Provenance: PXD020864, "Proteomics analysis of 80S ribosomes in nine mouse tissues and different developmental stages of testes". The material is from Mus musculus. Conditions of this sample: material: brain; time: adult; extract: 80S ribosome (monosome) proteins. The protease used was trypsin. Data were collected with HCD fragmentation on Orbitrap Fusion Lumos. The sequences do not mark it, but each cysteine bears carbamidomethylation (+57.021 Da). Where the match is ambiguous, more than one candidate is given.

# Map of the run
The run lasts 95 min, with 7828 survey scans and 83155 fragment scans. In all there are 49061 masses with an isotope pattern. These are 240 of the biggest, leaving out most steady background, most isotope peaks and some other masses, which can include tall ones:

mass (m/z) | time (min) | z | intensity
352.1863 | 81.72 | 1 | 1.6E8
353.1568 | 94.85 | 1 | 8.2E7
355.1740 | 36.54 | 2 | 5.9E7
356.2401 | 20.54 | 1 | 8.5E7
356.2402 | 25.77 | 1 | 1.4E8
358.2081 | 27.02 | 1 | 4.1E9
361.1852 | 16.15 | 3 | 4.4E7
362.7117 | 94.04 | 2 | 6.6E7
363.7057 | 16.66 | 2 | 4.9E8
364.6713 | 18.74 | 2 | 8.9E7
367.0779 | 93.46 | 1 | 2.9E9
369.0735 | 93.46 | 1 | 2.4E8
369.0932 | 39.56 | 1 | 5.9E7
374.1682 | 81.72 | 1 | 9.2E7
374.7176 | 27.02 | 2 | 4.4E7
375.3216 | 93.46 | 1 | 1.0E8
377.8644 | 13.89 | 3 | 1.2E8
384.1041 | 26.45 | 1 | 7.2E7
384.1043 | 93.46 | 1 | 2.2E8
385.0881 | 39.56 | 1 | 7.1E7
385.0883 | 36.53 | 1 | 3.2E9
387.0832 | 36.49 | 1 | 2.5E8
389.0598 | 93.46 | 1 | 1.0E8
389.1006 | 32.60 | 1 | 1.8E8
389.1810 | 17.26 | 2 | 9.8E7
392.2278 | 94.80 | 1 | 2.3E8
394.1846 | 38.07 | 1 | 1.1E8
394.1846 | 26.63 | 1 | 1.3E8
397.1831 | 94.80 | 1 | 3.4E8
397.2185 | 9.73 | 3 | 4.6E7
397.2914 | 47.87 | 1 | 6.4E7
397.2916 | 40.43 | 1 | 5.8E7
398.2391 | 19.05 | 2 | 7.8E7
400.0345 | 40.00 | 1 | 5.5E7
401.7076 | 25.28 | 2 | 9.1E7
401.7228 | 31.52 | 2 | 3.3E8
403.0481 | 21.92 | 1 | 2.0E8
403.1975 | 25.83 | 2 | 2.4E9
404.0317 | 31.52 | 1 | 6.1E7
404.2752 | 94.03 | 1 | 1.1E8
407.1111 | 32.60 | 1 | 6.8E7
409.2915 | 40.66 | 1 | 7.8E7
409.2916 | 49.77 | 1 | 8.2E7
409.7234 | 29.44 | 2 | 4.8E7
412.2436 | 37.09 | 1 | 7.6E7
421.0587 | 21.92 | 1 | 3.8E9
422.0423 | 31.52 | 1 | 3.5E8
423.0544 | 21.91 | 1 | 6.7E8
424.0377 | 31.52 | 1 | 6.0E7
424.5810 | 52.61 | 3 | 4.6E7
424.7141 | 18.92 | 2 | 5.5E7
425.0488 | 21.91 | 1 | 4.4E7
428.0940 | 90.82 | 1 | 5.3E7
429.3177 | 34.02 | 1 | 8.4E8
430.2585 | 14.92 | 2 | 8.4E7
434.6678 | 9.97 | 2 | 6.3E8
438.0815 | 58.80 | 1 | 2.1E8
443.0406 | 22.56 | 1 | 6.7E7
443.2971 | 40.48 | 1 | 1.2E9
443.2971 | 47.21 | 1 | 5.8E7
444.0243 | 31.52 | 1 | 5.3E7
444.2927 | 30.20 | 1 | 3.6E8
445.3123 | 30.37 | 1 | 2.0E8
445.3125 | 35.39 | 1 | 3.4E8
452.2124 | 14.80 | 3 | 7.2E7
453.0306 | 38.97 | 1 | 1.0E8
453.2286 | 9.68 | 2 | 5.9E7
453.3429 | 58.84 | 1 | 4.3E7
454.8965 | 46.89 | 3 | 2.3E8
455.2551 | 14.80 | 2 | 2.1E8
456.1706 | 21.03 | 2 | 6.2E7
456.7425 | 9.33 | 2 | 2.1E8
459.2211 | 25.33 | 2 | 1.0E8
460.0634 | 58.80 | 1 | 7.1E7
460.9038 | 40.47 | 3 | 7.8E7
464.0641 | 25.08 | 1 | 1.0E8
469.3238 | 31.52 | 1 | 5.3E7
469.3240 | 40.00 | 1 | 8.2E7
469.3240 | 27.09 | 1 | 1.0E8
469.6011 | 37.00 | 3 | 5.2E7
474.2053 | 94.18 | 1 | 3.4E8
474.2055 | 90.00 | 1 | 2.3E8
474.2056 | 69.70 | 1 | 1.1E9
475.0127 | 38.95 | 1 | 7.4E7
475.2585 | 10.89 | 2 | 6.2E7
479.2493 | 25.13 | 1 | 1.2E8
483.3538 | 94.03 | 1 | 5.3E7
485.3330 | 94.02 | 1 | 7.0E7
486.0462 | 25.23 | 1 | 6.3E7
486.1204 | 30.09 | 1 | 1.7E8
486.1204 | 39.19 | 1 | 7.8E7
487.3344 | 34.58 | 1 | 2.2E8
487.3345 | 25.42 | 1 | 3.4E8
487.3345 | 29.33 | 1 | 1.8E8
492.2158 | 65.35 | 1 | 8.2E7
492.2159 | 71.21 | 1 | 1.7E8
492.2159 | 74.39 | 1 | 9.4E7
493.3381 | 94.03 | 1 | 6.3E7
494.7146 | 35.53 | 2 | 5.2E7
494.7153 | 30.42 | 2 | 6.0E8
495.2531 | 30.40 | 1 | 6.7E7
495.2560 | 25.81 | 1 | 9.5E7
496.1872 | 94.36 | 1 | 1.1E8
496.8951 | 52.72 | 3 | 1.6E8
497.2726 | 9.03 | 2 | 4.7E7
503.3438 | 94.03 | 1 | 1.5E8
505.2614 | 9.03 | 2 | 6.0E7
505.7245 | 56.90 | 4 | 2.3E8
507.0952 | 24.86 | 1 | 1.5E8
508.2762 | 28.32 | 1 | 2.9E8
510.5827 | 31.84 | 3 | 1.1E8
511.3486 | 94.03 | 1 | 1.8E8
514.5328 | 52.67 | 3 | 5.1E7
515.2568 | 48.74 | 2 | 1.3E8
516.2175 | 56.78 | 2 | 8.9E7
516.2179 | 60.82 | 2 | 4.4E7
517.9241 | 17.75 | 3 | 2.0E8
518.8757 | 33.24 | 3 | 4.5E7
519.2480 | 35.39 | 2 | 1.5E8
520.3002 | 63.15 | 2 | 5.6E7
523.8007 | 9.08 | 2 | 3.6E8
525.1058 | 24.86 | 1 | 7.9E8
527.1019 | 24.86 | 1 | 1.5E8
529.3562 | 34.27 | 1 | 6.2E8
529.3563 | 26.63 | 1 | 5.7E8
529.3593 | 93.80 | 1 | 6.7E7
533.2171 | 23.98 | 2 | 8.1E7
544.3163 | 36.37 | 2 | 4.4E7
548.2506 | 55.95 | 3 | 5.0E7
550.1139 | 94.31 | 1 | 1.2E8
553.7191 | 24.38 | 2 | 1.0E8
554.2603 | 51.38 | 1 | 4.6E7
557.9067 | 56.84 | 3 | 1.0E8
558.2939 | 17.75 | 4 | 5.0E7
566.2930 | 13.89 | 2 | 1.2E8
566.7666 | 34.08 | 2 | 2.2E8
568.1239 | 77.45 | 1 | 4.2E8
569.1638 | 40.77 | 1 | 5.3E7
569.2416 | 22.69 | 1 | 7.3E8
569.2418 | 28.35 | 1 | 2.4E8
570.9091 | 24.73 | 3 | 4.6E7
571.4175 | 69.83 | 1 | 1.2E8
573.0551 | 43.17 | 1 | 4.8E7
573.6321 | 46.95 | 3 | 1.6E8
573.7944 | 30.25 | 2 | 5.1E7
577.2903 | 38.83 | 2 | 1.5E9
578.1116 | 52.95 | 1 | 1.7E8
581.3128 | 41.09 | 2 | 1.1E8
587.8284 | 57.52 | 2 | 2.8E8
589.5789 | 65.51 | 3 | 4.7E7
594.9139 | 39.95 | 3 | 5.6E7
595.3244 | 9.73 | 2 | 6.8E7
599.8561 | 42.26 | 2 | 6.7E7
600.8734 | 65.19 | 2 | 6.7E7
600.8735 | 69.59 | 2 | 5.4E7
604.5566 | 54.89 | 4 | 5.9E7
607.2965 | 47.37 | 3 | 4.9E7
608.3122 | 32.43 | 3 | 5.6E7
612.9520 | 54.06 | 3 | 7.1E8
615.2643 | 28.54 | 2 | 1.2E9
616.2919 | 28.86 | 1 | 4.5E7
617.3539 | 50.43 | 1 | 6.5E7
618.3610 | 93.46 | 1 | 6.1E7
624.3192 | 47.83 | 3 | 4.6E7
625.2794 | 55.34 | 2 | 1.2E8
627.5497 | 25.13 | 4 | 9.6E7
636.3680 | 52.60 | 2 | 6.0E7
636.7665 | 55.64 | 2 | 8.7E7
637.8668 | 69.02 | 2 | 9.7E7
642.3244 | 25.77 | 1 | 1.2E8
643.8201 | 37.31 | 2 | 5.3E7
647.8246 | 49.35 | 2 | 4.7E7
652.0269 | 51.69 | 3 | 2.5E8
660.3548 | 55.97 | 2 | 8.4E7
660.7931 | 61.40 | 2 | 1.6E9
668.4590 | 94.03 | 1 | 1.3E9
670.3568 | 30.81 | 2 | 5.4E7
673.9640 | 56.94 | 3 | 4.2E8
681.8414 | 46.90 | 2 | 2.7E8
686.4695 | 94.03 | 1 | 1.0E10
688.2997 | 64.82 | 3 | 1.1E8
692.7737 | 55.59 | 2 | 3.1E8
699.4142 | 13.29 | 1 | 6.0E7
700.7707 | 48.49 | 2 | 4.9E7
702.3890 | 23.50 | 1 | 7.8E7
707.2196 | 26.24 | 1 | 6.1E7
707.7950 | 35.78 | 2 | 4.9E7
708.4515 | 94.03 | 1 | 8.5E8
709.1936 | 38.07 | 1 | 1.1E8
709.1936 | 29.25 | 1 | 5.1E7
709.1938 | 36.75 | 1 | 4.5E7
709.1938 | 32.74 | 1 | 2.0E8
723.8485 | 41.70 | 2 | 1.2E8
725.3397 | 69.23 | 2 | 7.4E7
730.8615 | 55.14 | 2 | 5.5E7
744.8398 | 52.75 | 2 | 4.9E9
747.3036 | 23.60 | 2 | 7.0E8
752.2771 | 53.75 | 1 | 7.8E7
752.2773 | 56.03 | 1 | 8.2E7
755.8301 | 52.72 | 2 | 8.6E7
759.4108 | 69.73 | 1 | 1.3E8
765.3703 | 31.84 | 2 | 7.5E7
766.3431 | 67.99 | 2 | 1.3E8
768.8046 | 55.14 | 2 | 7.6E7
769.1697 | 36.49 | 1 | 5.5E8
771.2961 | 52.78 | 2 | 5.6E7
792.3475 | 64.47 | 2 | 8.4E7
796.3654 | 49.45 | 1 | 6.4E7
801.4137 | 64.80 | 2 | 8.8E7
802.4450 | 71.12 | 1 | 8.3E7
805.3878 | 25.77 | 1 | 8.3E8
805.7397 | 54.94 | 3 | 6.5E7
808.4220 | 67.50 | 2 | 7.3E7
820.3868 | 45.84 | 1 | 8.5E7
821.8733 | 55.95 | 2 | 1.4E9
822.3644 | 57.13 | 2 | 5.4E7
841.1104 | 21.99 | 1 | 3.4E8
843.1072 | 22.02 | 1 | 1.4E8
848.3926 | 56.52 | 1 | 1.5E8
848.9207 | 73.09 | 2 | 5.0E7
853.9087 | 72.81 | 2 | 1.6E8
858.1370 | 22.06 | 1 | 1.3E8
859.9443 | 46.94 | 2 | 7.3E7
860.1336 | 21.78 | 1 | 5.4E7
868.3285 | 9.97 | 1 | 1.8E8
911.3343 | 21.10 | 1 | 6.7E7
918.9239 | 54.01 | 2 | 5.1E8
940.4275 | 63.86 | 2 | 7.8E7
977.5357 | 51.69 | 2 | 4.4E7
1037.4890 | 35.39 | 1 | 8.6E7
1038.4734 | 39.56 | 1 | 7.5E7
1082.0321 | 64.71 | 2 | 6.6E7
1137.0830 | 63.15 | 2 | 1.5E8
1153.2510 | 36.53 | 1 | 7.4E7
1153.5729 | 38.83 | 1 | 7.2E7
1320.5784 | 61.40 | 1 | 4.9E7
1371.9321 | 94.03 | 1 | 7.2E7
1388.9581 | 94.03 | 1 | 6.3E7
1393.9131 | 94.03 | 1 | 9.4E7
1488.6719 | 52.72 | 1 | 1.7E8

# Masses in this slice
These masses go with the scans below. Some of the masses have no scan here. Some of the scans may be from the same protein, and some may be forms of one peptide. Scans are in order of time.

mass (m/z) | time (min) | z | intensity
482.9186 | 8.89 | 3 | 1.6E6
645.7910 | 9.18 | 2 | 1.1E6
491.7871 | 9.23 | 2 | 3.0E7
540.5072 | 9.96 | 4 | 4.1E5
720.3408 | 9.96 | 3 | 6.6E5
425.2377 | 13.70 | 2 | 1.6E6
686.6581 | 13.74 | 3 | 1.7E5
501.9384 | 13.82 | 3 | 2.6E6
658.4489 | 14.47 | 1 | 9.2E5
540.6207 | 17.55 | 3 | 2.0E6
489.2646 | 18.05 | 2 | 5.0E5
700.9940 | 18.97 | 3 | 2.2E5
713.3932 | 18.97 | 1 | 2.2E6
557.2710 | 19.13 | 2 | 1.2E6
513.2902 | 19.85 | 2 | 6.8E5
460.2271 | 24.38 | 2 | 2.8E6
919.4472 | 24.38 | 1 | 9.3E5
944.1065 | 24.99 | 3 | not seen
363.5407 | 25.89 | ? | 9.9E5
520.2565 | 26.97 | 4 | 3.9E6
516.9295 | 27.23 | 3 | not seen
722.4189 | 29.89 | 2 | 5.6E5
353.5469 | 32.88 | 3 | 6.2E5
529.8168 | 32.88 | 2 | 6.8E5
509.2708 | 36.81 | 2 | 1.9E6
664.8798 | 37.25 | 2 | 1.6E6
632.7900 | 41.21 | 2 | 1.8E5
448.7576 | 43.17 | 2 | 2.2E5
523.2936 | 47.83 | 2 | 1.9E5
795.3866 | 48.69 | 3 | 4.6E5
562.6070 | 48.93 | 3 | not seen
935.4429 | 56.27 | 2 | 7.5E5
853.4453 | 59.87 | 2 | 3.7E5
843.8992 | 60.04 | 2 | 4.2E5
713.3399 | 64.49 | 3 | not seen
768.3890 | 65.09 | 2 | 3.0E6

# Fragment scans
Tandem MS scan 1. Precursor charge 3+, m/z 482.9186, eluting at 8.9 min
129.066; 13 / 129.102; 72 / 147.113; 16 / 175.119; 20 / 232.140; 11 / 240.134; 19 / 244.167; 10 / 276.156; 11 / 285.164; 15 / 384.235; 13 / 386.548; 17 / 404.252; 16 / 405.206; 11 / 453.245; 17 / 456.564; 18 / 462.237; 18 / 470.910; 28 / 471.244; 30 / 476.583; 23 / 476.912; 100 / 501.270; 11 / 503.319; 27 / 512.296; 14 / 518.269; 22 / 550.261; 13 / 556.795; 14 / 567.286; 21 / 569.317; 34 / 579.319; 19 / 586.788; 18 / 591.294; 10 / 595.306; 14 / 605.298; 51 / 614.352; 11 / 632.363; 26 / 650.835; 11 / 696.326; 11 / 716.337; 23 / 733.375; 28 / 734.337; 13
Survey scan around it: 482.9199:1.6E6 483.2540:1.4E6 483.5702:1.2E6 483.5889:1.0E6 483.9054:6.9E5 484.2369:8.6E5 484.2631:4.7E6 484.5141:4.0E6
Fragment assignments:
147.113: y1+ +K
276.156: y2+ +E
404.252: y3+ +K
503.319: y4+ +V
632.363: y5+ +E
129.102: y1-H2O+
614.352: y5-H2O+
453.245: b5-H2O+
567.286: b6-H2O+
696.326: b7-H2O+
476.912: parent-H2O+++
Proposed sequence: EGGKVNETEVKEK
How sure: 90%

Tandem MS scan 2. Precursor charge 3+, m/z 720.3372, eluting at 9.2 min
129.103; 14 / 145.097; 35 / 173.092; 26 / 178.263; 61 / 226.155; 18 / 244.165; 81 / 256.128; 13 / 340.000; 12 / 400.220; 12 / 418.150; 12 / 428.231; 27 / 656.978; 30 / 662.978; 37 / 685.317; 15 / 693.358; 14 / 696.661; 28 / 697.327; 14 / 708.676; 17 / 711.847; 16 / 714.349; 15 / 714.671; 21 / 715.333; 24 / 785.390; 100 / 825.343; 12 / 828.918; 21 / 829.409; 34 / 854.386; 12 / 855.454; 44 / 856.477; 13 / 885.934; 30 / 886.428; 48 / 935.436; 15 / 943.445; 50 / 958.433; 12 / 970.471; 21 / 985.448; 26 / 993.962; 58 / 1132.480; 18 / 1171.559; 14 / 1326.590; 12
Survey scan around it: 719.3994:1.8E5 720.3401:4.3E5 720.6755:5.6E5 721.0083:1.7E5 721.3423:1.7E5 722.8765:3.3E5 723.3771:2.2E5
Fragment assignments:
244.165: y2+ +PK
855.454: y8+
428.231: y8++
970.471: y9+ +D
693.358: y13++
785.390: y15++ +PS
828.918: y16++ +S
885.934: y17++ +N
943.445: y18++ +D
993.962: y19++ +T
662.978: y19+++
696.661: y20+++ +T
173.092: b2+ +AT
958.433: b19++
129.103: y1-H2O+
226.155: y2-H2O+
985.448: y19-NH3++
256.128: b3-H2O+
145.097: a2+
714.349: parent-H2O+++
714.671: parent-NH3+++
400.220: int. PSSK
Proposed sequence: ATTDNSPSSKAEDGPAKEEPK
How sure: 90%

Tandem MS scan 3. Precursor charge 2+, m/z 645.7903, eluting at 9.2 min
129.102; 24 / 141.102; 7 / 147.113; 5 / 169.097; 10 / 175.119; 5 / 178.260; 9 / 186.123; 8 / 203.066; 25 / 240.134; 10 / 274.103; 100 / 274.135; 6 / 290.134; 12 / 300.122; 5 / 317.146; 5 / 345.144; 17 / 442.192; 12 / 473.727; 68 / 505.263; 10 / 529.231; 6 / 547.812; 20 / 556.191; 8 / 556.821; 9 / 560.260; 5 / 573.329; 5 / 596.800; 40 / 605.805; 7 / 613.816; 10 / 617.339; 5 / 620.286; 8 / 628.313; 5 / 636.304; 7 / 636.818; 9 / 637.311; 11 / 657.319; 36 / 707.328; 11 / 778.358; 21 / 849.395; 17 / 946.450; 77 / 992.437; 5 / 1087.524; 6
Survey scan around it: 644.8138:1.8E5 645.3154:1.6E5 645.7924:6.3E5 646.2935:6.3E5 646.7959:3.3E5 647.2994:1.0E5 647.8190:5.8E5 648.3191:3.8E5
Fragment assignments:
290.134: y3+ +PSS
505.263: y5+ +SK
620.286: y6+ +D
707.328: y7+ +S
778.358: y8+ +A
849.395: y9+ +A
946.450: y10+ +P
473.727: y10++
203.066: b2+ +SD
274.103: b3+ +A
345.144: b4+ +A
442.192: b5+ +P
317.146: a4+
141.102: int. AP-CO
169.097: int. AP
240.134: int. AAP
Proposed sequence: SDAAPAASDSKPSS
How sure: 99%

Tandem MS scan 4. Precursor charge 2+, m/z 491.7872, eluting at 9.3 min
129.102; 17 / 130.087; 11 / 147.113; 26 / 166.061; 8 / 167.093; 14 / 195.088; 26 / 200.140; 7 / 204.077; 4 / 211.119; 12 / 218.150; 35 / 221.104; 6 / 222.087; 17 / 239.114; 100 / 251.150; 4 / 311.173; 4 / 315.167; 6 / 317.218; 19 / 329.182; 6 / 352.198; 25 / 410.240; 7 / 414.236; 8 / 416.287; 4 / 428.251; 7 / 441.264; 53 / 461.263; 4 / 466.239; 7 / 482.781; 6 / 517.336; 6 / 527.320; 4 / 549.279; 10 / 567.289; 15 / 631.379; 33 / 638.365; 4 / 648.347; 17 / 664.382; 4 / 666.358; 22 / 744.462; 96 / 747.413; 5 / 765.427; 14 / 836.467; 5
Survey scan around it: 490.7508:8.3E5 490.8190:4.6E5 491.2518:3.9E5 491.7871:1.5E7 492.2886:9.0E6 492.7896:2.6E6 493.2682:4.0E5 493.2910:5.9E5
Fragment assignments:
147.113: y1+ +K
218.150: y2+ +A
317.218: y3+ +V
416.287: y4+ +V
517.336: y5+ +T
631.379: y6+ +N
744.462: y7+ +I
441.264: y8++ +H
239.114: b2+ +TH
352.198: b3+ +I
466.239: b4+ +N
567.289: b5+ +T
666.358: b6+ +V
765.427: b7+ +V
836.467: b8+ +A
129.102: y1-H2O+
130.087: y1-NH3+
200.140: y2-H2O+
221.104: b2-H2O+
549.279: b5-H2O+
648.347: b6-H2O+
747.413: b7-H2O+
211.119: a2+
638.365: a6+
482.781: parent-H2O++
251.150: int. HI
311.173: int. INT-H2O
315.167: int. NTV
329.182: int. INT
414.236: int. NTVV
428.251: int. INTV
Proposed sequence: THINTVVAK
How sure: 99%

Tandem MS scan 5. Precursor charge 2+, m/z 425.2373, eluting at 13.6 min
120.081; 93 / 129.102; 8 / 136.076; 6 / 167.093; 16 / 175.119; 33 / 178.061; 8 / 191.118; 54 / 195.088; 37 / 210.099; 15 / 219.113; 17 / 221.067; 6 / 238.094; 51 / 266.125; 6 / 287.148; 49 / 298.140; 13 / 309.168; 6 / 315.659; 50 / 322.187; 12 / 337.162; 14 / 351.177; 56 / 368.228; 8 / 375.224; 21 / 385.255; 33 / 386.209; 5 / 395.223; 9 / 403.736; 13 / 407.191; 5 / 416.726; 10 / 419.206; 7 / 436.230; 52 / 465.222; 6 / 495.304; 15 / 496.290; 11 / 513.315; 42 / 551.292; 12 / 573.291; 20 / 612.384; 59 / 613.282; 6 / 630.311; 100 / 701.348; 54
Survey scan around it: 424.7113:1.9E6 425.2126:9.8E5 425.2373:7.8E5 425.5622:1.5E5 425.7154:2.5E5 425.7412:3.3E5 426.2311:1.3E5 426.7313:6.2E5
Fragment assignments:
175.119: y1+ +R
385.255: y3+ +PI
513.315: y4+ +Q
612.384: y5+ +V
375.224: y6++ +H
238.094: b2+ +(carb)-GH
337.162: b3+ +V
465.222: b4+ +Q
368.228: y3-NH3+
495.304: y4-H2O+
496.290: y4-NH3+
210.099: a2+
309.168: a3+
416.726: parent-NH3++
Proposed sequence: (carb)-GHVQPIR
How sure: 85%

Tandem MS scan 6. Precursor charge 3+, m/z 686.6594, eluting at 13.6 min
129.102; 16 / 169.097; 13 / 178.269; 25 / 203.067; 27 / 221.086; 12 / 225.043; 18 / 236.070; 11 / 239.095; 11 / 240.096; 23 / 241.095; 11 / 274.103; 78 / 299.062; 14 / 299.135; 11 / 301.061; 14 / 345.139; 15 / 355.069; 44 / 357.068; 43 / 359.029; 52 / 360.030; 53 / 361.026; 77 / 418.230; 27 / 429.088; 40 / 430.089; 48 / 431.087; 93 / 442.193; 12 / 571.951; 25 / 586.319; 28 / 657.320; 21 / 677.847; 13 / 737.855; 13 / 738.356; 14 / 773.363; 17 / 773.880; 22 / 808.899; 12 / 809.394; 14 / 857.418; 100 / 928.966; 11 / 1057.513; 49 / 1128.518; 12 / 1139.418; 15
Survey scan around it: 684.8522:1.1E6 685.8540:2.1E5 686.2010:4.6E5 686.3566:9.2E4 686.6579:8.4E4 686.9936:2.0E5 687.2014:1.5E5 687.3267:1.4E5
Compared with scan 3, the neutral mass is about 767.39 Da heavier. Recurring here: scan 3's b2+, b3+, b4+ and b5+. Moved by the same mass, divided by the ion's charge: that scan's y3+ to 1057.513 (y11+ here), y10++ to 857.418 (y18++ here).
Fragment assignments:
418.230: y4+
586.319: y6+ +PA
1057.513: y11+
737.855: y15++
773.363: y16++ +A
808.899: y17++ +A
857.418: y18++ +P
203.067: b2+ +SD
274.103: b3+ +A
345.139: b4+ +A
442.193: b5+ +P
129.102: y1-H2O+
738.356: y15++ iso1
809.394: y17++ iso1
Proposed sequence: SDAAPAASDSKPSSAEPAPSSK
How sure: 90%

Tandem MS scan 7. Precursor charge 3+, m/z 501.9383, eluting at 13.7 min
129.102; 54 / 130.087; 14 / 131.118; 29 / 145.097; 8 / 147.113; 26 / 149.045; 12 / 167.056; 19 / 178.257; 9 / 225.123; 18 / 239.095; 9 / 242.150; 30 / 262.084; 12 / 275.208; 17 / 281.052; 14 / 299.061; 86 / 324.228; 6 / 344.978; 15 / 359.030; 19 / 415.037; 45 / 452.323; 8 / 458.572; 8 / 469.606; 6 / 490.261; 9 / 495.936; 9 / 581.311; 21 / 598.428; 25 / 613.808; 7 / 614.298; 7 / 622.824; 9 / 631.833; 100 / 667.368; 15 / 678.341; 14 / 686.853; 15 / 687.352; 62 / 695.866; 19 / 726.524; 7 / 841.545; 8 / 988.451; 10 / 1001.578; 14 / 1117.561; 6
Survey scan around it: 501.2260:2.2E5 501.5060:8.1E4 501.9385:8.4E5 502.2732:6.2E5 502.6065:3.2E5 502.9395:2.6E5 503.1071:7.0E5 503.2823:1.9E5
Fragment assignments:
147.113: y1+ +K
275.208: y2+ +K
598.428: y5+ +PLL
726.524: y6+ +K
841.545: y7+ +D
1001.578: y8+ +C
581.311: y9++ +C
631.833: y10++ +T
695.866: y11++ +Q
242.150: b2+ +LQ
129.102: y1-H2O+
130.087: y1-NH3+
622.824: y10-H2O++
686.853: y11-H2O++
687.352: y11-NH3++
225.123: b2-NH3+
495.936: parent-H2O+++
262.084: int. TC
324.228: int. PLL
452.323: int. KPLL
Proposed sequence: LQTCCDKPLLKK
How sure: 99%

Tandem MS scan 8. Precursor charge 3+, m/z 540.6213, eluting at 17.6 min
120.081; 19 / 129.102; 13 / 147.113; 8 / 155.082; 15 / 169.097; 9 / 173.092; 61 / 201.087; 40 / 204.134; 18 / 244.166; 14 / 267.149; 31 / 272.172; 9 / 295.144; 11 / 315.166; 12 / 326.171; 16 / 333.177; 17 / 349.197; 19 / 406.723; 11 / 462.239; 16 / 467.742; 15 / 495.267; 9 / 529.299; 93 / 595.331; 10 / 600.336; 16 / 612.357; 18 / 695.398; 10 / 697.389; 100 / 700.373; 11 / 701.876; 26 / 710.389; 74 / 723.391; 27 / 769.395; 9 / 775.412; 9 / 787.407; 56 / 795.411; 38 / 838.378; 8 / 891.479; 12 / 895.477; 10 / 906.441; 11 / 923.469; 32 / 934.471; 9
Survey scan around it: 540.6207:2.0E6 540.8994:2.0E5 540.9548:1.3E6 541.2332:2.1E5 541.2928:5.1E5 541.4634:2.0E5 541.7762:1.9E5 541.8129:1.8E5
Fragment assignments:
147.113: y1+ +K
204.134: y2+ +G
333.177: y3+ +E
529.299: y5+ +PV
600.336: y6+ +A
697.389: y7+ +P
349.197: y7++
710.389: y14++
201.087: b2+ +AE
795.411: b8+
923.469: b9+ +Q
462.239: b9++
129.102: y1-H2O+
315.166: y3-H2O+
701.876: y14-NH3++
495.267: b5-H2O+
906.441: b9-NH3+
173.092: a2+
895.477: a9+
169.097: int. AP
326.171: int. PVE
Proposed sequence: AEGVRAPNQPAPVEGK
How sure: 99%

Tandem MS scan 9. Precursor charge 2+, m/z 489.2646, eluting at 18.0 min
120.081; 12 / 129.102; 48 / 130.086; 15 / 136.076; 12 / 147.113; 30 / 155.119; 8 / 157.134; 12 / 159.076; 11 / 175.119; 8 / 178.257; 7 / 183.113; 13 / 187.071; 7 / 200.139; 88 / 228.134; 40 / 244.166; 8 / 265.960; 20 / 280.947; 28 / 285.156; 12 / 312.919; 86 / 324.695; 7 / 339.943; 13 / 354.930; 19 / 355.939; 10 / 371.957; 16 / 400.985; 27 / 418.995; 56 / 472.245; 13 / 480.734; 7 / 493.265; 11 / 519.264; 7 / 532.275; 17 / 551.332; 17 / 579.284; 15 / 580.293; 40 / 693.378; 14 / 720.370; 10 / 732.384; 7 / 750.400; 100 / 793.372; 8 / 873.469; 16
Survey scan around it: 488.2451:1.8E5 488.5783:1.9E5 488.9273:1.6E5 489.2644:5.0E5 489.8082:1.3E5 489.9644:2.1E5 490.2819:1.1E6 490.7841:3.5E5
Fragment assignments:
147.113: y1+ +K
493.265: y5+
580.293: y6+ +S
693.378: y7+ +I
750.400: y8+ +G
228.134: b2+ +NL
285.156: b3+ +G
129.102: y1-H2O+
130.086: y1-NH3+
732.384: y8-H2O+
200.139: a2+
Proposed sequence: NLGISGTTSK
How sure: 99%

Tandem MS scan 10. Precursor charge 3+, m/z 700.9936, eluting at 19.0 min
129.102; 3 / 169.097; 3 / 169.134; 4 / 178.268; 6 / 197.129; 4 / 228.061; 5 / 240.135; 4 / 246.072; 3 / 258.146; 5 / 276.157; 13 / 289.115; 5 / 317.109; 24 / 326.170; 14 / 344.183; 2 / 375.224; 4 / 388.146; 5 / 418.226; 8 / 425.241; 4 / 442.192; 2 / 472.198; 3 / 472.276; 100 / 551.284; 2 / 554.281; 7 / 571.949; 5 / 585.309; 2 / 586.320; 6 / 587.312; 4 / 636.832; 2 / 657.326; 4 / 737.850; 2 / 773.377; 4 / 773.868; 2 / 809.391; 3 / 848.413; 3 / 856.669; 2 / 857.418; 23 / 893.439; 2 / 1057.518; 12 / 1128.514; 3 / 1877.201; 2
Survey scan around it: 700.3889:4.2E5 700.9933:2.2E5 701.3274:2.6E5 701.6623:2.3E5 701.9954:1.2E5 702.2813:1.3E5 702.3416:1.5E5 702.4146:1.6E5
Fragment assignments:
418.226: y4+
586.320: y6+ +PA
1057.518: y11+
636.832: y13++ +SK
737.850: y15++ +SD
773.377: y16++ +A
857.418: y18++ +PA
246.072: b2+ +(carb)-SD
317.109: b3+ +A
388.146: b4+ +A
129.102: y1-H2O+
848.413: y18-H2O++
228.061: b2-H2O+
289.115: a3+
240.135: int. AAP
442.192: int. PAASD
Proposed sequence: (carb)-SDAAPAASDSKPSSAEPAPSSK
How sure: 40%

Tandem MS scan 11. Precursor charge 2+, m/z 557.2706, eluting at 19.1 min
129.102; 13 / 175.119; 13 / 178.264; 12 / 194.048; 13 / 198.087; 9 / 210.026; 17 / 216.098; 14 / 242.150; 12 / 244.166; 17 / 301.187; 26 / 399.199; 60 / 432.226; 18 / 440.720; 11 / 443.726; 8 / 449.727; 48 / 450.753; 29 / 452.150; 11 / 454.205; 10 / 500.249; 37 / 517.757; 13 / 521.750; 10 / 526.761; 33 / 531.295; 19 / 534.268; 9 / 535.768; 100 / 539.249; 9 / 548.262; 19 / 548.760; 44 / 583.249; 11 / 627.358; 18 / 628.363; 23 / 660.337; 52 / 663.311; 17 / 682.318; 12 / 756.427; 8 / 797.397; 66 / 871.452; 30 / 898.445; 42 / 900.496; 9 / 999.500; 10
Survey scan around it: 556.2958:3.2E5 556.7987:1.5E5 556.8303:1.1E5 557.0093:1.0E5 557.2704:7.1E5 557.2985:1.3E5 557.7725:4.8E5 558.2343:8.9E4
Fragment assignments:
244.166: y2+ +PK
301.187: y3+ +G
432.226: y4+ +M
531.295: y5+ +V
660.337: y6+ +E
797.397: y7+ +H
399.199: y7++
898.445: y8+ +T
449.727: y8++
999.500: y9+ +T
500.249: y9++
216.098: b2+ +(carb)-AT
454.205: b4+ +TH
583.249: b5+ +E
682.318: b6+ +V
129.102: y1-H2O+
440.720: y8-H2O++
198.087: b2-H2O+
548.262: parent-H2O++
548.760: parent-NH3++
Proposed sequence: (carb)-ATTHEVMGPK
How sure: 85%

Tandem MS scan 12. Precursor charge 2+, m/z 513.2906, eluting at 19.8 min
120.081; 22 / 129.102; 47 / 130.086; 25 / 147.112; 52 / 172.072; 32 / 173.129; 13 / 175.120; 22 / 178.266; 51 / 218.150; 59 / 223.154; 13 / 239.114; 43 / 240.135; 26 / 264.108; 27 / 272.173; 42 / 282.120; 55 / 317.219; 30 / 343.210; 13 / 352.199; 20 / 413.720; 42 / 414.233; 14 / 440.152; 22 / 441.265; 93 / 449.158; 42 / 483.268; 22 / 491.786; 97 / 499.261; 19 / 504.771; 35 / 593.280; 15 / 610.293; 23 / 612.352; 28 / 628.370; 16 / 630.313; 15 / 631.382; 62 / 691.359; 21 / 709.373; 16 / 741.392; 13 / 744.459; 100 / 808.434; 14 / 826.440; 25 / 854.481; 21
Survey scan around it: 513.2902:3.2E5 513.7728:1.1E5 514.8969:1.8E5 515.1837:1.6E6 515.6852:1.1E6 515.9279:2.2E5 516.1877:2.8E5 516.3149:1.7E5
Compared with scan 4, this peptide measures about 43.01 Da heavier. Recurring here: that scan's y1+, y2+, y3+, y6+, y7+ and y8++. Moved by the same mass: that scan's b2+ to 282.120, b5+ to 610.293, b6+ to 709.373, b7+ to 808.434.
Fragment assignments:
147.112: y1+ +K
218.150: y2+ +A
317.219: y3+ +V
631.382: y6+ +NTV
744.459: y7+ +I
441.265: y8++ +H
282.120: b2+ +(carb)-TH
610.293: b5+ +INT
709.373: b6+ +V
808.434: b7+ +V
129.102: y1-H2O+
130.086: y1-NH3+
264.108: b2-H2O+
691.359: b6-H2O+
504.771: parent-NH3++
414.233: int. NTVV
Proposed sequence: (carb)-THINTVVAK
How sure: 85%

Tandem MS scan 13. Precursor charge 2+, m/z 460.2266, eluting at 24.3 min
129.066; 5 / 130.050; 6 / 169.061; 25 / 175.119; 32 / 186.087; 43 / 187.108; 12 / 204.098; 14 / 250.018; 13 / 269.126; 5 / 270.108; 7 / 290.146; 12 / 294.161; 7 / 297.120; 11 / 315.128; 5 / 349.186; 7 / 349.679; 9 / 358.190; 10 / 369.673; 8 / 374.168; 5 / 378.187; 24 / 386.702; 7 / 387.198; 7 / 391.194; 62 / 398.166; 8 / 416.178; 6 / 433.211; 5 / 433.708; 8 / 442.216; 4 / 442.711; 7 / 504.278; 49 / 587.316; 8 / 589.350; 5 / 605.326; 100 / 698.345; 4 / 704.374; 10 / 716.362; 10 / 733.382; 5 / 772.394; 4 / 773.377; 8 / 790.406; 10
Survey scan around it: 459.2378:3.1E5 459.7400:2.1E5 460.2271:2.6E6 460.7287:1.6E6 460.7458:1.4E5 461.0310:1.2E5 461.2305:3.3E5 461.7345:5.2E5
Fragment assignments:
175.119: y1+ +R
290.146: y2+ +D
391.194: y3+ +T
504.278: y4+ +L
605.326: y5+ +T
733.382: y6+ +Q
790.406: y7+ +G
130.050: b1+ +(ac)-S
315.128: b3+ +GQ
416.178: b4+ +T
374.168: y3-NH3+
587.316: y5-H2O+
294.161: y5-H2O++
716.362: y6-NH3+
358.190: y6-H2O++
772.394: y7-H2O+
773.377: y7-NH3+
386.702: y7-H2O++
387.198: y7-NH3++
169.061: b2-H2O+
297.120: b3-H2O+
398.166: b4-H2O+
186.087: int. GQ
Proposed sequence: (ac)-SGQTLTDR
How sure: 99%

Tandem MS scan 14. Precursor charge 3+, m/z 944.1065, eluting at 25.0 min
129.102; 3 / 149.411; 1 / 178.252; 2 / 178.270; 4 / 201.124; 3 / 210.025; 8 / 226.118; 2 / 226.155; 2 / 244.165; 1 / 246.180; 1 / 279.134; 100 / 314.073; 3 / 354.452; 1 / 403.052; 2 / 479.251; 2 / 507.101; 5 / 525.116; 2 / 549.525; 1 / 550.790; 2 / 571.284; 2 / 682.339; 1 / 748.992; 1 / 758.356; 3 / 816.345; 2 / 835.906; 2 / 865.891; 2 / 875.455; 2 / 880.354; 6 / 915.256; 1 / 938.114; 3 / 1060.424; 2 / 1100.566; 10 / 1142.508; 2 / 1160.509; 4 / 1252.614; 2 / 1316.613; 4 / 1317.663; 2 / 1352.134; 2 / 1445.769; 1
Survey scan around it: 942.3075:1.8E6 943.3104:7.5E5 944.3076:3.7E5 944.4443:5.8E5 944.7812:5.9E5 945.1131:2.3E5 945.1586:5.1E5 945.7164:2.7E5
Fragment assignments:
246.180: y2+ +VK
875.455: y9+
1100.566: y11+ +PQ
550.790: y11++
1316.613: y13+ +SE
835.906: y16++ +PKE
1160.509: b12+
865.891: b17++
1142.508: b23++
129.102: y1-H2O+
938.114: parent-H2O+++
Proposed sequence: KAEGAGTEEEGTPKESEPQAAADATEVK
How sure: 60%

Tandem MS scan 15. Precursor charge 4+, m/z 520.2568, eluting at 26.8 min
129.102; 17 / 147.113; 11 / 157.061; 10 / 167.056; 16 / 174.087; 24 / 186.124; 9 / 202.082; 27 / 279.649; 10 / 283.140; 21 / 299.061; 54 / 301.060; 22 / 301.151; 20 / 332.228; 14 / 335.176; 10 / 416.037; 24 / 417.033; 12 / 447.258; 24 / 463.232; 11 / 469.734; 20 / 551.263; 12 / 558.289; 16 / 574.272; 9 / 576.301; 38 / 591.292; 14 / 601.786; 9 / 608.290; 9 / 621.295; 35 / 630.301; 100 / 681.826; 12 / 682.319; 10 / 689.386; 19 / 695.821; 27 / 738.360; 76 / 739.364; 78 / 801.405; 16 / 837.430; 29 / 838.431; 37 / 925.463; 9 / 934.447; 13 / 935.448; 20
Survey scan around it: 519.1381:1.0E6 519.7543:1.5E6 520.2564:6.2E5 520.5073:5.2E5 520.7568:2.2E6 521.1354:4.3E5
Fragment assignments:
147.113: y1+ +K
447.258: b4+
576.301: b5+ +E
689.386: b6+ +L
129.102: y1-H2O+
558.289: b5-H2O+
Proposed sequence: LGYLELGNMEWTISDHAK at M+1
How sure: 60%

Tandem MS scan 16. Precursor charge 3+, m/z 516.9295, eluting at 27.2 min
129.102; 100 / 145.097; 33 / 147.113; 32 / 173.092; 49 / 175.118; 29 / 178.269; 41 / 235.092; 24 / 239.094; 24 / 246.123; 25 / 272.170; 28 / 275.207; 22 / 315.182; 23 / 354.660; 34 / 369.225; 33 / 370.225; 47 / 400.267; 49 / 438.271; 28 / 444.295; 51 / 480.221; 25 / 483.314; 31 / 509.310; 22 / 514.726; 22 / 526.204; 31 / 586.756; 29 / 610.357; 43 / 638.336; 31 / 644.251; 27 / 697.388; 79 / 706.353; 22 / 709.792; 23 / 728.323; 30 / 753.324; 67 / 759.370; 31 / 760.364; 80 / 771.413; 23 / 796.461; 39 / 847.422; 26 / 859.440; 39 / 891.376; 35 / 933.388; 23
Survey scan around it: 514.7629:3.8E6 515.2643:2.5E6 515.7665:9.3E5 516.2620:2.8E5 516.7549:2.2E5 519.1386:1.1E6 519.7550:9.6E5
Fragment assignments:
147.113: y1+ +K
275.207: y2+ +K
438.271: y3+ +Y
509.310: y4+ +A
610.357: y5+ +T
697.388: y6+ +S
796.461: y7+ +V
638.336: y11++
526.204: b4+
753.324: b6+ +VQ
129.102: y1-H2O+
246.123: a2+
480.221: int. HDVQ
Proposed sequence: SWHDVQVSTAYKK
How sure: 99%

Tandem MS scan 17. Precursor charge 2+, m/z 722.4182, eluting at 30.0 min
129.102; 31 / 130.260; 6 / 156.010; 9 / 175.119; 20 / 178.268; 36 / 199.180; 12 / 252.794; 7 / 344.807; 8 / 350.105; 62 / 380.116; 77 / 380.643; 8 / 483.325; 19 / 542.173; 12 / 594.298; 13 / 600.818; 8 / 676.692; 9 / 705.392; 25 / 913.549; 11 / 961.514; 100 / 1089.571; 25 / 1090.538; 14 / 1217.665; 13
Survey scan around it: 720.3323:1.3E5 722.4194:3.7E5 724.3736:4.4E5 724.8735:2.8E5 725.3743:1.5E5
Fragment assignments:
175.119: y1+ +R
961.514: y8+
1089.571: y9+ +Q
1217.665: y10+ +K
483.325: b4+
600.818: y10-NH3++
199.180: a2+
Proposed sequence: IIKQPEYAVVQR
How sure: 90%

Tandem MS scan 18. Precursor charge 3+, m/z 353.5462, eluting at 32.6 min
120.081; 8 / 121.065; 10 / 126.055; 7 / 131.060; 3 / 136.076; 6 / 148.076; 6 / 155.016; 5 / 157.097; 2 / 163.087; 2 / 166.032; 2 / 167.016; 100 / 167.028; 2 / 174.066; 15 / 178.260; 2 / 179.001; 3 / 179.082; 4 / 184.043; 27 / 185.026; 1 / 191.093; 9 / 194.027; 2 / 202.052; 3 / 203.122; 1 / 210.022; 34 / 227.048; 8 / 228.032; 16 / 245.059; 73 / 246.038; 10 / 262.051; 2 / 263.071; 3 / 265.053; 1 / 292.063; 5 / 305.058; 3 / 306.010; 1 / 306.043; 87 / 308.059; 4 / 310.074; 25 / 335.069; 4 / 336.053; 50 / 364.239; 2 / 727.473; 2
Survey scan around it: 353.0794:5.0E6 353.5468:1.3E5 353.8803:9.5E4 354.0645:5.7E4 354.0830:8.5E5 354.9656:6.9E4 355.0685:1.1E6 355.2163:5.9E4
Fragment assignments:
727.473: y6+
364.239: y6++
Proposed sequence: TMVPEKLLK
How sure: 60%

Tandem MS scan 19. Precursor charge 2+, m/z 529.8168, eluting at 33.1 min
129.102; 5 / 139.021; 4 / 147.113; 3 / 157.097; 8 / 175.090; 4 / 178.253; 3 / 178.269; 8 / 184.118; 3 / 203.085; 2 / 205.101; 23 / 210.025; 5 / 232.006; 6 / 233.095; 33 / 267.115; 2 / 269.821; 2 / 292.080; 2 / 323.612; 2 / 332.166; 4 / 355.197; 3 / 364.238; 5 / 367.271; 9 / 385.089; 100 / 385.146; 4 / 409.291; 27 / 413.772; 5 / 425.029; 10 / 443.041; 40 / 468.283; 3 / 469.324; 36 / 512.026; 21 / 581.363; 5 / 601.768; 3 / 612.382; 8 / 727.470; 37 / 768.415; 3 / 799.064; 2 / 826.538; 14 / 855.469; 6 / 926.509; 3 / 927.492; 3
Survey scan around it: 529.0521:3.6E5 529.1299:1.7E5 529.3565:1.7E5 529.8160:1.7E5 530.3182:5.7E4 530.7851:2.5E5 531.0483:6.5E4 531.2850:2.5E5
Fragment assignments:
147.113: y1+ +K
727.470: y6+
364.238: y6++
826.538: y7+ +V
413.772: y7++
233.095: b2+ +TM
332.166: b3+ +V
129.102: y1-H2O+
205.101: a2+
355.197: int. PEK
468.283: int. PEKL
581.363: int. PEKLL
Proposed sequence: TMVPEKLLK
How sure: 90%

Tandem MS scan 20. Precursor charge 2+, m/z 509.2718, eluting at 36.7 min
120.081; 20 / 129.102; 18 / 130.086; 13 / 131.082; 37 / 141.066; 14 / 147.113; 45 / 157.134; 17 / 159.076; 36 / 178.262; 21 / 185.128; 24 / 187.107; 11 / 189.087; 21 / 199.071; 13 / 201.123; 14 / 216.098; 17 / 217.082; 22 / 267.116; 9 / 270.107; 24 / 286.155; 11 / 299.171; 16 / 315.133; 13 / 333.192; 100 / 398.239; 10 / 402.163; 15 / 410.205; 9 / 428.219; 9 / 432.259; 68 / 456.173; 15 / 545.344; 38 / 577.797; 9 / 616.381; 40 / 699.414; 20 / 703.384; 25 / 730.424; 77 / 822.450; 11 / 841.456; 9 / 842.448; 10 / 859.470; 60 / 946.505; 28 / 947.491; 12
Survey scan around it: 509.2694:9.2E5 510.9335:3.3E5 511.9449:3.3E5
Fragment assignments:
147.113: y1+ +K
333.192: y2+ +W
432.259: y3+ +V
545.344: y4+ +I
616.381: y5+ +A
730.424: y6+ +N
859.470: y7+ +E
946.505: y8+ +S
159.076: b2+ +AS
402.163: b4+ +EN
129.102: y1-H2O+
130.086: y1-NH3+
841.456: y7-H2O+
842.448: y7-NH3+
141.066: b2-H2O+
270.107: b3-H2O+
456.173: b5-NH3+
131.082: a2+
157.134: int. AI-CO
185.128: int. AI
189.087: int. SE-CO
199.071: int. SE-H2O
217.082: int. SE
286.155: int. VW
299.171: int. NAI
398.239: int. NAIV
Proposed sequence: ASENAIVWK
How sure: 99%

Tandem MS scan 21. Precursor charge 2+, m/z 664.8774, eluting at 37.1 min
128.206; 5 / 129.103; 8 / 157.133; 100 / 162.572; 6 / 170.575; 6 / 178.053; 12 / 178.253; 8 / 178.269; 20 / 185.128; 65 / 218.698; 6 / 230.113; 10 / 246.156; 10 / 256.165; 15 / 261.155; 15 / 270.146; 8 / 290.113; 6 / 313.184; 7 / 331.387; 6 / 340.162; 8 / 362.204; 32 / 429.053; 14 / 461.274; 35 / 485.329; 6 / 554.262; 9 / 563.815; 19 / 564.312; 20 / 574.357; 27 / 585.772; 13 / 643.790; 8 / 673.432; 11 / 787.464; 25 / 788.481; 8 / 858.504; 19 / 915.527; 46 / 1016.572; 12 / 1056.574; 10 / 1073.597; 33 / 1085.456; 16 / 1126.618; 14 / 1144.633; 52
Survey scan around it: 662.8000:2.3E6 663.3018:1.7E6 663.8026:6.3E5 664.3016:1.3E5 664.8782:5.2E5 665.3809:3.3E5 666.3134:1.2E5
Fragment assignments:
261.155: y3+ +GGK
362.204: y4+ +T
461.274: y5+ +V
574.357: y6+ +I
673.432: y7+ +V
787.464: y8+ +N
858.504: y9+ +A
915.527: y10+ +G
1016.572: y11+ +T
1073.597: y12+ +G
1144.633: y13+ +A
185.128: b2+ +AI
256.165: b3+ +A
313.184: b4+ +G
129.103: y1-H2O+
1056.574: y12-NH3+
1126.618: y13-H2O+
563.815: y13-H2O++
564.312: y13-NH3++
157.133: a2+
230.113: int. AGT
Proposed sequence: AIAGTGANVIVTGGK
How sure: 99%

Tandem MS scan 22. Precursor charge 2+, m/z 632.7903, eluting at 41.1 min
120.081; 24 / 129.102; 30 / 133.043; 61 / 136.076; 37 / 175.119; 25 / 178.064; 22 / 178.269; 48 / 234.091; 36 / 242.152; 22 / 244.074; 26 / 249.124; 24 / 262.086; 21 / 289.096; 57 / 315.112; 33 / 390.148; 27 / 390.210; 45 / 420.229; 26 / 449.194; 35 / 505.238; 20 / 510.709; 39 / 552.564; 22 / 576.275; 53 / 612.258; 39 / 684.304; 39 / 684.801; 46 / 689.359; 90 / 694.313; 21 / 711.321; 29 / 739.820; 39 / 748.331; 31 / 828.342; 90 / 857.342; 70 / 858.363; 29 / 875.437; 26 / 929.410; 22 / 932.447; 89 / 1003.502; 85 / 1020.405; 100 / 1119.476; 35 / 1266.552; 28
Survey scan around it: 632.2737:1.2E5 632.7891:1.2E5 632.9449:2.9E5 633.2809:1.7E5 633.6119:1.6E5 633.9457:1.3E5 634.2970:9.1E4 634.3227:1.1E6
Fragment assignments:
175.119: y1+ +R
390.210: y4+ +GSA
505.238: y5+ +D
576.275: y6+ +A
689.359: y7+ +L
875.437: y8+ +W
1003.502: y10+ +AG
262.086: b2+ +CT
390.148: b4+ +AG
244.074: b2-H2O+
315.112: b3-H2O+
133.043: a1+
234.091: a2+
Proposed sequence: CTAGWLADGSAR
How sure: 99%

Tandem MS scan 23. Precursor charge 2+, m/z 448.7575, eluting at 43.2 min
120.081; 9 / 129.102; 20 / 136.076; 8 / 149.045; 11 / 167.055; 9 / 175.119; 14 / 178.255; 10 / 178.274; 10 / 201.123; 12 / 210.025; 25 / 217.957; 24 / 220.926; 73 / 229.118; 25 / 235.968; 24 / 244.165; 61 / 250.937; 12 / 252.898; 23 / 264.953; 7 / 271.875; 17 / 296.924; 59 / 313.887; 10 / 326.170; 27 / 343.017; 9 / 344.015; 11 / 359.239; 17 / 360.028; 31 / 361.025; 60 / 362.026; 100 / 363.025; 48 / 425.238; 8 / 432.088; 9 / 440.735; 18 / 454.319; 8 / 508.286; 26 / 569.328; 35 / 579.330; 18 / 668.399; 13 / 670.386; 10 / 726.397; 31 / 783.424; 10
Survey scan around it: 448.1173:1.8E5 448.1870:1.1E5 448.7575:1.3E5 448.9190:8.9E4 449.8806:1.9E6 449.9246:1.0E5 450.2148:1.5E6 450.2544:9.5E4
Fragment assignments:
244.165: y2+ +PK
569.328: y5+ +PLD
668.399: y6+ +V
783.424: y7+ +D
229.118: b2+ +LD
425.238: b4+ +VP
129.102: y1-H2O+
201.123: a2+
Proposed sequence: LDVPLDPK
How sure: 99%

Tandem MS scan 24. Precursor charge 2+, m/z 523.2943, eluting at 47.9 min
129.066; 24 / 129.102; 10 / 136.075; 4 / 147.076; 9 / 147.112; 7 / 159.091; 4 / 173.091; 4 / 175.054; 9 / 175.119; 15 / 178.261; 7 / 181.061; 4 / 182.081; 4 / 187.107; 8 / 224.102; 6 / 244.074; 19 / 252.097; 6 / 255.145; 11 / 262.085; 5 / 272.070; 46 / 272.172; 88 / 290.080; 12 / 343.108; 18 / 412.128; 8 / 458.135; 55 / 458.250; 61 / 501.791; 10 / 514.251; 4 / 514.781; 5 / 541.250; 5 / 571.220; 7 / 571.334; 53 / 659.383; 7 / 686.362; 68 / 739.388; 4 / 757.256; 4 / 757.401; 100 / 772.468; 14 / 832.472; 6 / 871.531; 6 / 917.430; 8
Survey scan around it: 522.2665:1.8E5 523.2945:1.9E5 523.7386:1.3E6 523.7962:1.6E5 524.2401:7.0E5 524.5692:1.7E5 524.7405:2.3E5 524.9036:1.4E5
Fragment assignments:
147.112: y1+ +K
659.383: y5+
772.468: y6+ +I
871.531: y7+ +V
175.054: b1+ +(carb)-M
129.102: y1-H2O+
514.781: parent-NH3++
Proposed sequence: (carb)-MVINRLEK
How sure: 35%

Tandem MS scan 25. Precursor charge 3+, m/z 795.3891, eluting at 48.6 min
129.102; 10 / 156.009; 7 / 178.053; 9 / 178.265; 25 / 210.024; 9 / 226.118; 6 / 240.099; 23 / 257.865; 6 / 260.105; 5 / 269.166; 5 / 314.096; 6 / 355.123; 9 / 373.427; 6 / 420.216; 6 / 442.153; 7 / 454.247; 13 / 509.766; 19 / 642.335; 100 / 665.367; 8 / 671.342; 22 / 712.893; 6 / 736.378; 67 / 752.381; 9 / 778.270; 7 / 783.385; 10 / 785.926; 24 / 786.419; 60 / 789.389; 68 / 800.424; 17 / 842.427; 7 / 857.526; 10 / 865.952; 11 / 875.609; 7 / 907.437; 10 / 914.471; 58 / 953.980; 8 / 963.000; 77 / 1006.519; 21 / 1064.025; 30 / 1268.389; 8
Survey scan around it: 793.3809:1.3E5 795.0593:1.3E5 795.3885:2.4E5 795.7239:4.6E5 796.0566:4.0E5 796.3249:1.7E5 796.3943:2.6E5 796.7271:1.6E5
Fragment assignments:
420.216: y4+
509.766: y9++
736.378: y14++
800.424: y15++ +K
865.952: y16++ +M
914.471: y17++ +P
963.000: y18++ +P
1006.519: y19++ +S
671.342: y19+++
1064.025: y20++ +D
240.099: b2-H2O+
355.123: b3-H2O+
442.153: b4-H2O+
789.389: parent-H2O+++
226.118: int. PGA
454.247: int. PPMK
Proposed sequence: EQDSPPMKPGALDAIREETGSR
How sure: 90%

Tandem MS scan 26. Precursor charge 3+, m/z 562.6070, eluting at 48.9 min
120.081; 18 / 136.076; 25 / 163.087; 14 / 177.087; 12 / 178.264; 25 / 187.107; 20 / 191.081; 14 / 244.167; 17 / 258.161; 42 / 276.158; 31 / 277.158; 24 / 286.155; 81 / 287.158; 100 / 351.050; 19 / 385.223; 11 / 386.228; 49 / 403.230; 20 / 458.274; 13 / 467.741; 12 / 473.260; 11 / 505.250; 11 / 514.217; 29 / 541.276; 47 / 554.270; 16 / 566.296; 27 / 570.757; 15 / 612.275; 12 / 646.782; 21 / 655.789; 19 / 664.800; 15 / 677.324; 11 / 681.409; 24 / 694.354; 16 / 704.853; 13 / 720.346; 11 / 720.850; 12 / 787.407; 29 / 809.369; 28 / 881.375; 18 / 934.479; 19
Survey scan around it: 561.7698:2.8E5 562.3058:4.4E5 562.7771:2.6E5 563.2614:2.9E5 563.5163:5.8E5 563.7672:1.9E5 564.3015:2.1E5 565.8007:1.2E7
Fragment assignments:
403.230: y3+ +LDR
566.296: y4+ +Y
694.354: y5+ +Q
385.223: y3-H2O+
677.324: y5-NH3+
541.276: parent-CH4SO+++
136.076: imm Y
Proposed sequence: ESIRAKCM(ox)QYLDR
How sure: 75%

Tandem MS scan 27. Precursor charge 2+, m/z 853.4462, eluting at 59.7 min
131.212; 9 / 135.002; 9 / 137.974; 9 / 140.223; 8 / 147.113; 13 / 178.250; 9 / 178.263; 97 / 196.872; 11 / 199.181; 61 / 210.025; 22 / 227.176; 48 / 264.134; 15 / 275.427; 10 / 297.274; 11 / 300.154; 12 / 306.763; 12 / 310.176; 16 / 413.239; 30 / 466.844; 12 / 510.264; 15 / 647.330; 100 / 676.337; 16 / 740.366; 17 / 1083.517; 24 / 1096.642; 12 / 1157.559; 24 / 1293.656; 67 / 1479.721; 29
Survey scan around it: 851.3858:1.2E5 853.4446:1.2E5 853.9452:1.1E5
Fragment assignments:
147.113: y1+ +K
310.176: y2+ +Y
510.264: y4+ +EA
1083.517: y9+
1293.656: y11+ +PL
647.330: y11++
1479.721: y13+ +AD
740.366: y13++
227.176: b2+ +IL
413.239: b4+ +AD
199.181: a2+
300.154: int. LAD
Proposed sequence: ILADPLDQMKAEAYK
How sure: 90%

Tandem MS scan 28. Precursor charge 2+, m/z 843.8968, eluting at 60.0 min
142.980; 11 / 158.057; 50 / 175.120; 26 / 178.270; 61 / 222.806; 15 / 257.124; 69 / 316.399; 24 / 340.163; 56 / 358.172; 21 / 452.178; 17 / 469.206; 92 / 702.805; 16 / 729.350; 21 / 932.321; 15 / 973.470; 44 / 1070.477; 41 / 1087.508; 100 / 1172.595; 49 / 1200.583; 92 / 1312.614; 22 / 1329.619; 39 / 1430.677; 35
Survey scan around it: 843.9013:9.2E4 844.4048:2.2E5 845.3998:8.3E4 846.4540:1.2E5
Fragment assignments:
175.120: y1+ +R
973.470: y8+
1087.508: y9+ +N
1200.583: y10+ +L
1329.619: y11+ +E
1430.677: y12+ +T
158.057: b1+ +(carb)-N
257.124: b2+ +V
358.172: b3+ +T
729.350: y6-H2O+
1070.477: y9-NH3+
1312.614: y11-NH3+
340.163: b3-H2O+
469.206: b4-H2O+
Proposed sequence: (carb)-NVTELNEPLSNEER
How sure: 90%

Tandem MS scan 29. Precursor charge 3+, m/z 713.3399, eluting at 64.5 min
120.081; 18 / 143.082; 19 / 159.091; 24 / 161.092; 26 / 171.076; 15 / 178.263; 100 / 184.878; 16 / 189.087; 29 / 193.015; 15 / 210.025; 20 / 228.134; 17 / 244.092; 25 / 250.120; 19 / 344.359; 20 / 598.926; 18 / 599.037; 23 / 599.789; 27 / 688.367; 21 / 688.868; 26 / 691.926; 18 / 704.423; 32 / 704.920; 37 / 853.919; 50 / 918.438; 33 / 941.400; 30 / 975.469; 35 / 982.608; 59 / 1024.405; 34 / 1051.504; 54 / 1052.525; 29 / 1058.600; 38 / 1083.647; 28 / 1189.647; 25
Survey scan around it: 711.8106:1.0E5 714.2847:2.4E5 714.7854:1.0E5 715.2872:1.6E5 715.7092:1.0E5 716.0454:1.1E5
Fragment assignments:
1058.600: y9+
1189.647: y10+ +M
688.367: y11++ +W
853.919: y14++ +AME
918.438: y15++ +E
975.469: y16++ +N
189.087: b2+ +ST
171.076: b2-H2O+
161.092: a2+
159.091: imm W
688.868: y11++ iso1
Proposed sequence: STNEAMEWMNSKLNLQNK
How sure: 90%

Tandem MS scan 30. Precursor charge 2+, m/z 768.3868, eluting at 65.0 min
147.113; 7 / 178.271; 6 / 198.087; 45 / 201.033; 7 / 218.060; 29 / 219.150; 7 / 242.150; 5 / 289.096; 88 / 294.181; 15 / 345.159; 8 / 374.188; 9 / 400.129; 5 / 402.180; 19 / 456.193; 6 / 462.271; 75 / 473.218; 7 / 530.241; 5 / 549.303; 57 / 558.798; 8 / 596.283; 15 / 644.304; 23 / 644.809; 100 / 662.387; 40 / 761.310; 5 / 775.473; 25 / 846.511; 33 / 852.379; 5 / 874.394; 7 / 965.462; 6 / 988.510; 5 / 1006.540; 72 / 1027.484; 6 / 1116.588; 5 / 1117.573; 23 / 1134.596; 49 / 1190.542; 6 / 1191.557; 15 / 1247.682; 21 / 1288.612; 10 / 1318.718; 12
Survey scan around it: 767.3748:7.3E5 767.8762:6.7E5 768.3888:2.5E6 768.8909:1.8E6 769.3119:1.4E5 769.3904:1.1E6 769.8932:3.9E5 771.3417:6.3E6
Fragment assignments:
147.113: y1+ +K
294.181: y2+ +F
462.271: y4+ +PA
549.303: y5+ +S
662.387: y6+ +L
775.473: y7+ +I
846.511: y8+ +A
1006.540: y9+ +C
1134.596: y10+ +Q
1247.682: y11+ +L
1318.718: y12+ +A
218.060: b2+ +GC
289.096: b3+ +A
402.180: b4+ +L
530.241: b5+ +Q
761.310: b7+ +CA
874.394: b8+ +I
1116.588: y10-H2O+
1117.573: y10-NH3+
558.798: y10-H2O++
374.188: a4+
242.150: int. LQ
345.159: int. CAL
473.218: int. CALQ
Proposed sequence: GCALQCAILSPAFK
How sure: 99%

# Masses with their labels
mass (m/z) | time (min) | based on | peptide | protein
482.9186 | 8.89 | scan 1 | EGGKVNETEVKEK | Map2
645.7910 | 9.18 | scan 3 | SDAAPAASDSKPSS | Basp1
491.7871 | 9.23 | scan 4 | THINTVVAK | Rtn1
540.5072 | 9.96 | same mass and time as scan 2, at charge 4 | ATTDNSPSSKAEDGPAKEEPK | Gap43
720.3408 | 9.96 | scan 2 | ATTDNSPSSKAEDGPAKEEPK | Gap43
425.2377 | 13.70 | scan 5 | (carb)-GHVQPIR | Rps26
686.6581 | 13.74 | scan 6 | SDAAPAASDSKPSSAEPAPSSK | Basp1
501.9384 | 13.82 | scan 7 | LQTCCDKPLLKK | Alb
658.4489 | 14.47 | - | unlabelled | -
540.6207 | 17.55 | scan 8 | AEGVRAPNQPAPVEGK | Rtn1
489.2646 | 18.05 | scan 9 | NLGISGTTSK | Snap91
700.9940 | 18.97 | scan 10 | (carb)-SDAAPAASDSKPSSAEPAPSSK (only a guess) | Basp1, if the peptide is right
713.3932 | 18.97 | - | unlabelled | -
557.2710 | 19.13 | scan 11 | (carb)-ATTHEVMGPK | Snap91
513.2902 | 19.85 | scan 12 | (carb)-THINTVVAK | Rtn1
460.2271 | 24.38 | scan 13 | (ac)-SGQTLTDR | Snap91
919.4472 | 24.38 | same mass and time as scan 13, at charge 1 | (ac)-SGQTLTDR | Snap91
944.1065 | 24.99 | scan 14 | KAEGAGTEEEGTPKESEPQAAADATEVK (uncertain) | Basp1, if the peptide is right
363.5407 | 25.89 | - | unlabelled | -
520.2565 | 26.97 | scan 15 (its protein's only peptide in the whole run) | LGYLELGNMEWTISDHAK at M+1 (uncertain) | Spem3, if the peptide is right (rests on one peptide)
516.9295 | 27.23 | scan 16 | SWHDVQVSTAYKK | a variant or close relative of Tpd52l2
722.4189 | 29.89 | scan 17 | IIKQPEYAVVQR | Nrcam
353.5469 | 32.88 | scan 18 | TMVPEKLLK (uncertain) | Snap91, if the peptide is right
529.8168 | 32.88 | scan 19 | TMVPEKLLK | Snap91
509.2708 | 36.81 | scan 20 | ASENAIVWK | Ap2m1
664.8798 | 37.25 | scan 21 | AIAGTGANVIVTGGK | Cct8
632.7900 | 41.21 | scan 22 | CTAGWLADGSAR | Hapln4
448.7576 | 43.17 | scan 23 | LDVPLDPK | a variant or close relative of Nrcam
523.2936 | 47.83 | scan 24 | (carb)-MVINRLEK (only a guess) | Cct8, if the peptide is right
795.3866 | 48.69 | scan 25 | EQDSPPMKPGALDAIREETGSR | Rtn1
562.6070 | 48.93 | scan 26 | ESIRAKCM(ox)QYLDR (uncertain) | -
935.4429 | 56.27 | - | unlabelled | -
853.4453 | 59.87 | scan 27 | ILADPLDQMKAEAYK | Rtn1
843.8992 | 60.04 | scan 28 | (carb)-NVTELNEPLSNEER | Ywhag
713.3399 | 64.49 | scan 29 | STNEAMEWMNSKLNLQNK | Hspa4
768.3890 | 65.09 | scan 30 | GCALQCAILSPAFK | Hspa4 (or a close relative)

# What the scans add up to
- Scans 3 and 6: 2 peptides of Brain acid soluble protein 1 (Basp1, Q91XV3). These scans cover residues 160-181 of its 226 residues. Scans 10 and 14 may belong here too.
- Scans 4, 8, 12, 25 and 27: 4 peptides of Reticulon-1 (Rtn1, Q8K0T0). These scans cover residues 181-195, 233-248, 484-505 and 759-767 of its 780 residues.
- Scans 9, 11, 13 and 19: 4 peptides of Clathrin coat assembly protein AP180 (Snap91, Q61548). These scans cover residues 2-9, 29-38, 158-166 and 765-774 of its 901 residues. Scan 18 may belong here too.
- Scans 17 and 23: 2 peptides of Neuronal cell adhesion molecule (Nrcam, Q810U4) or of its close relatives.
- Scans 29 and 30: 2 peptides of Heat shock 70 kDa protein 4 (Hspa4, Q61316). These scans cover residues 375-388 and 738-755 of its 841 residues. 1 of the peptides could also come from a close relative.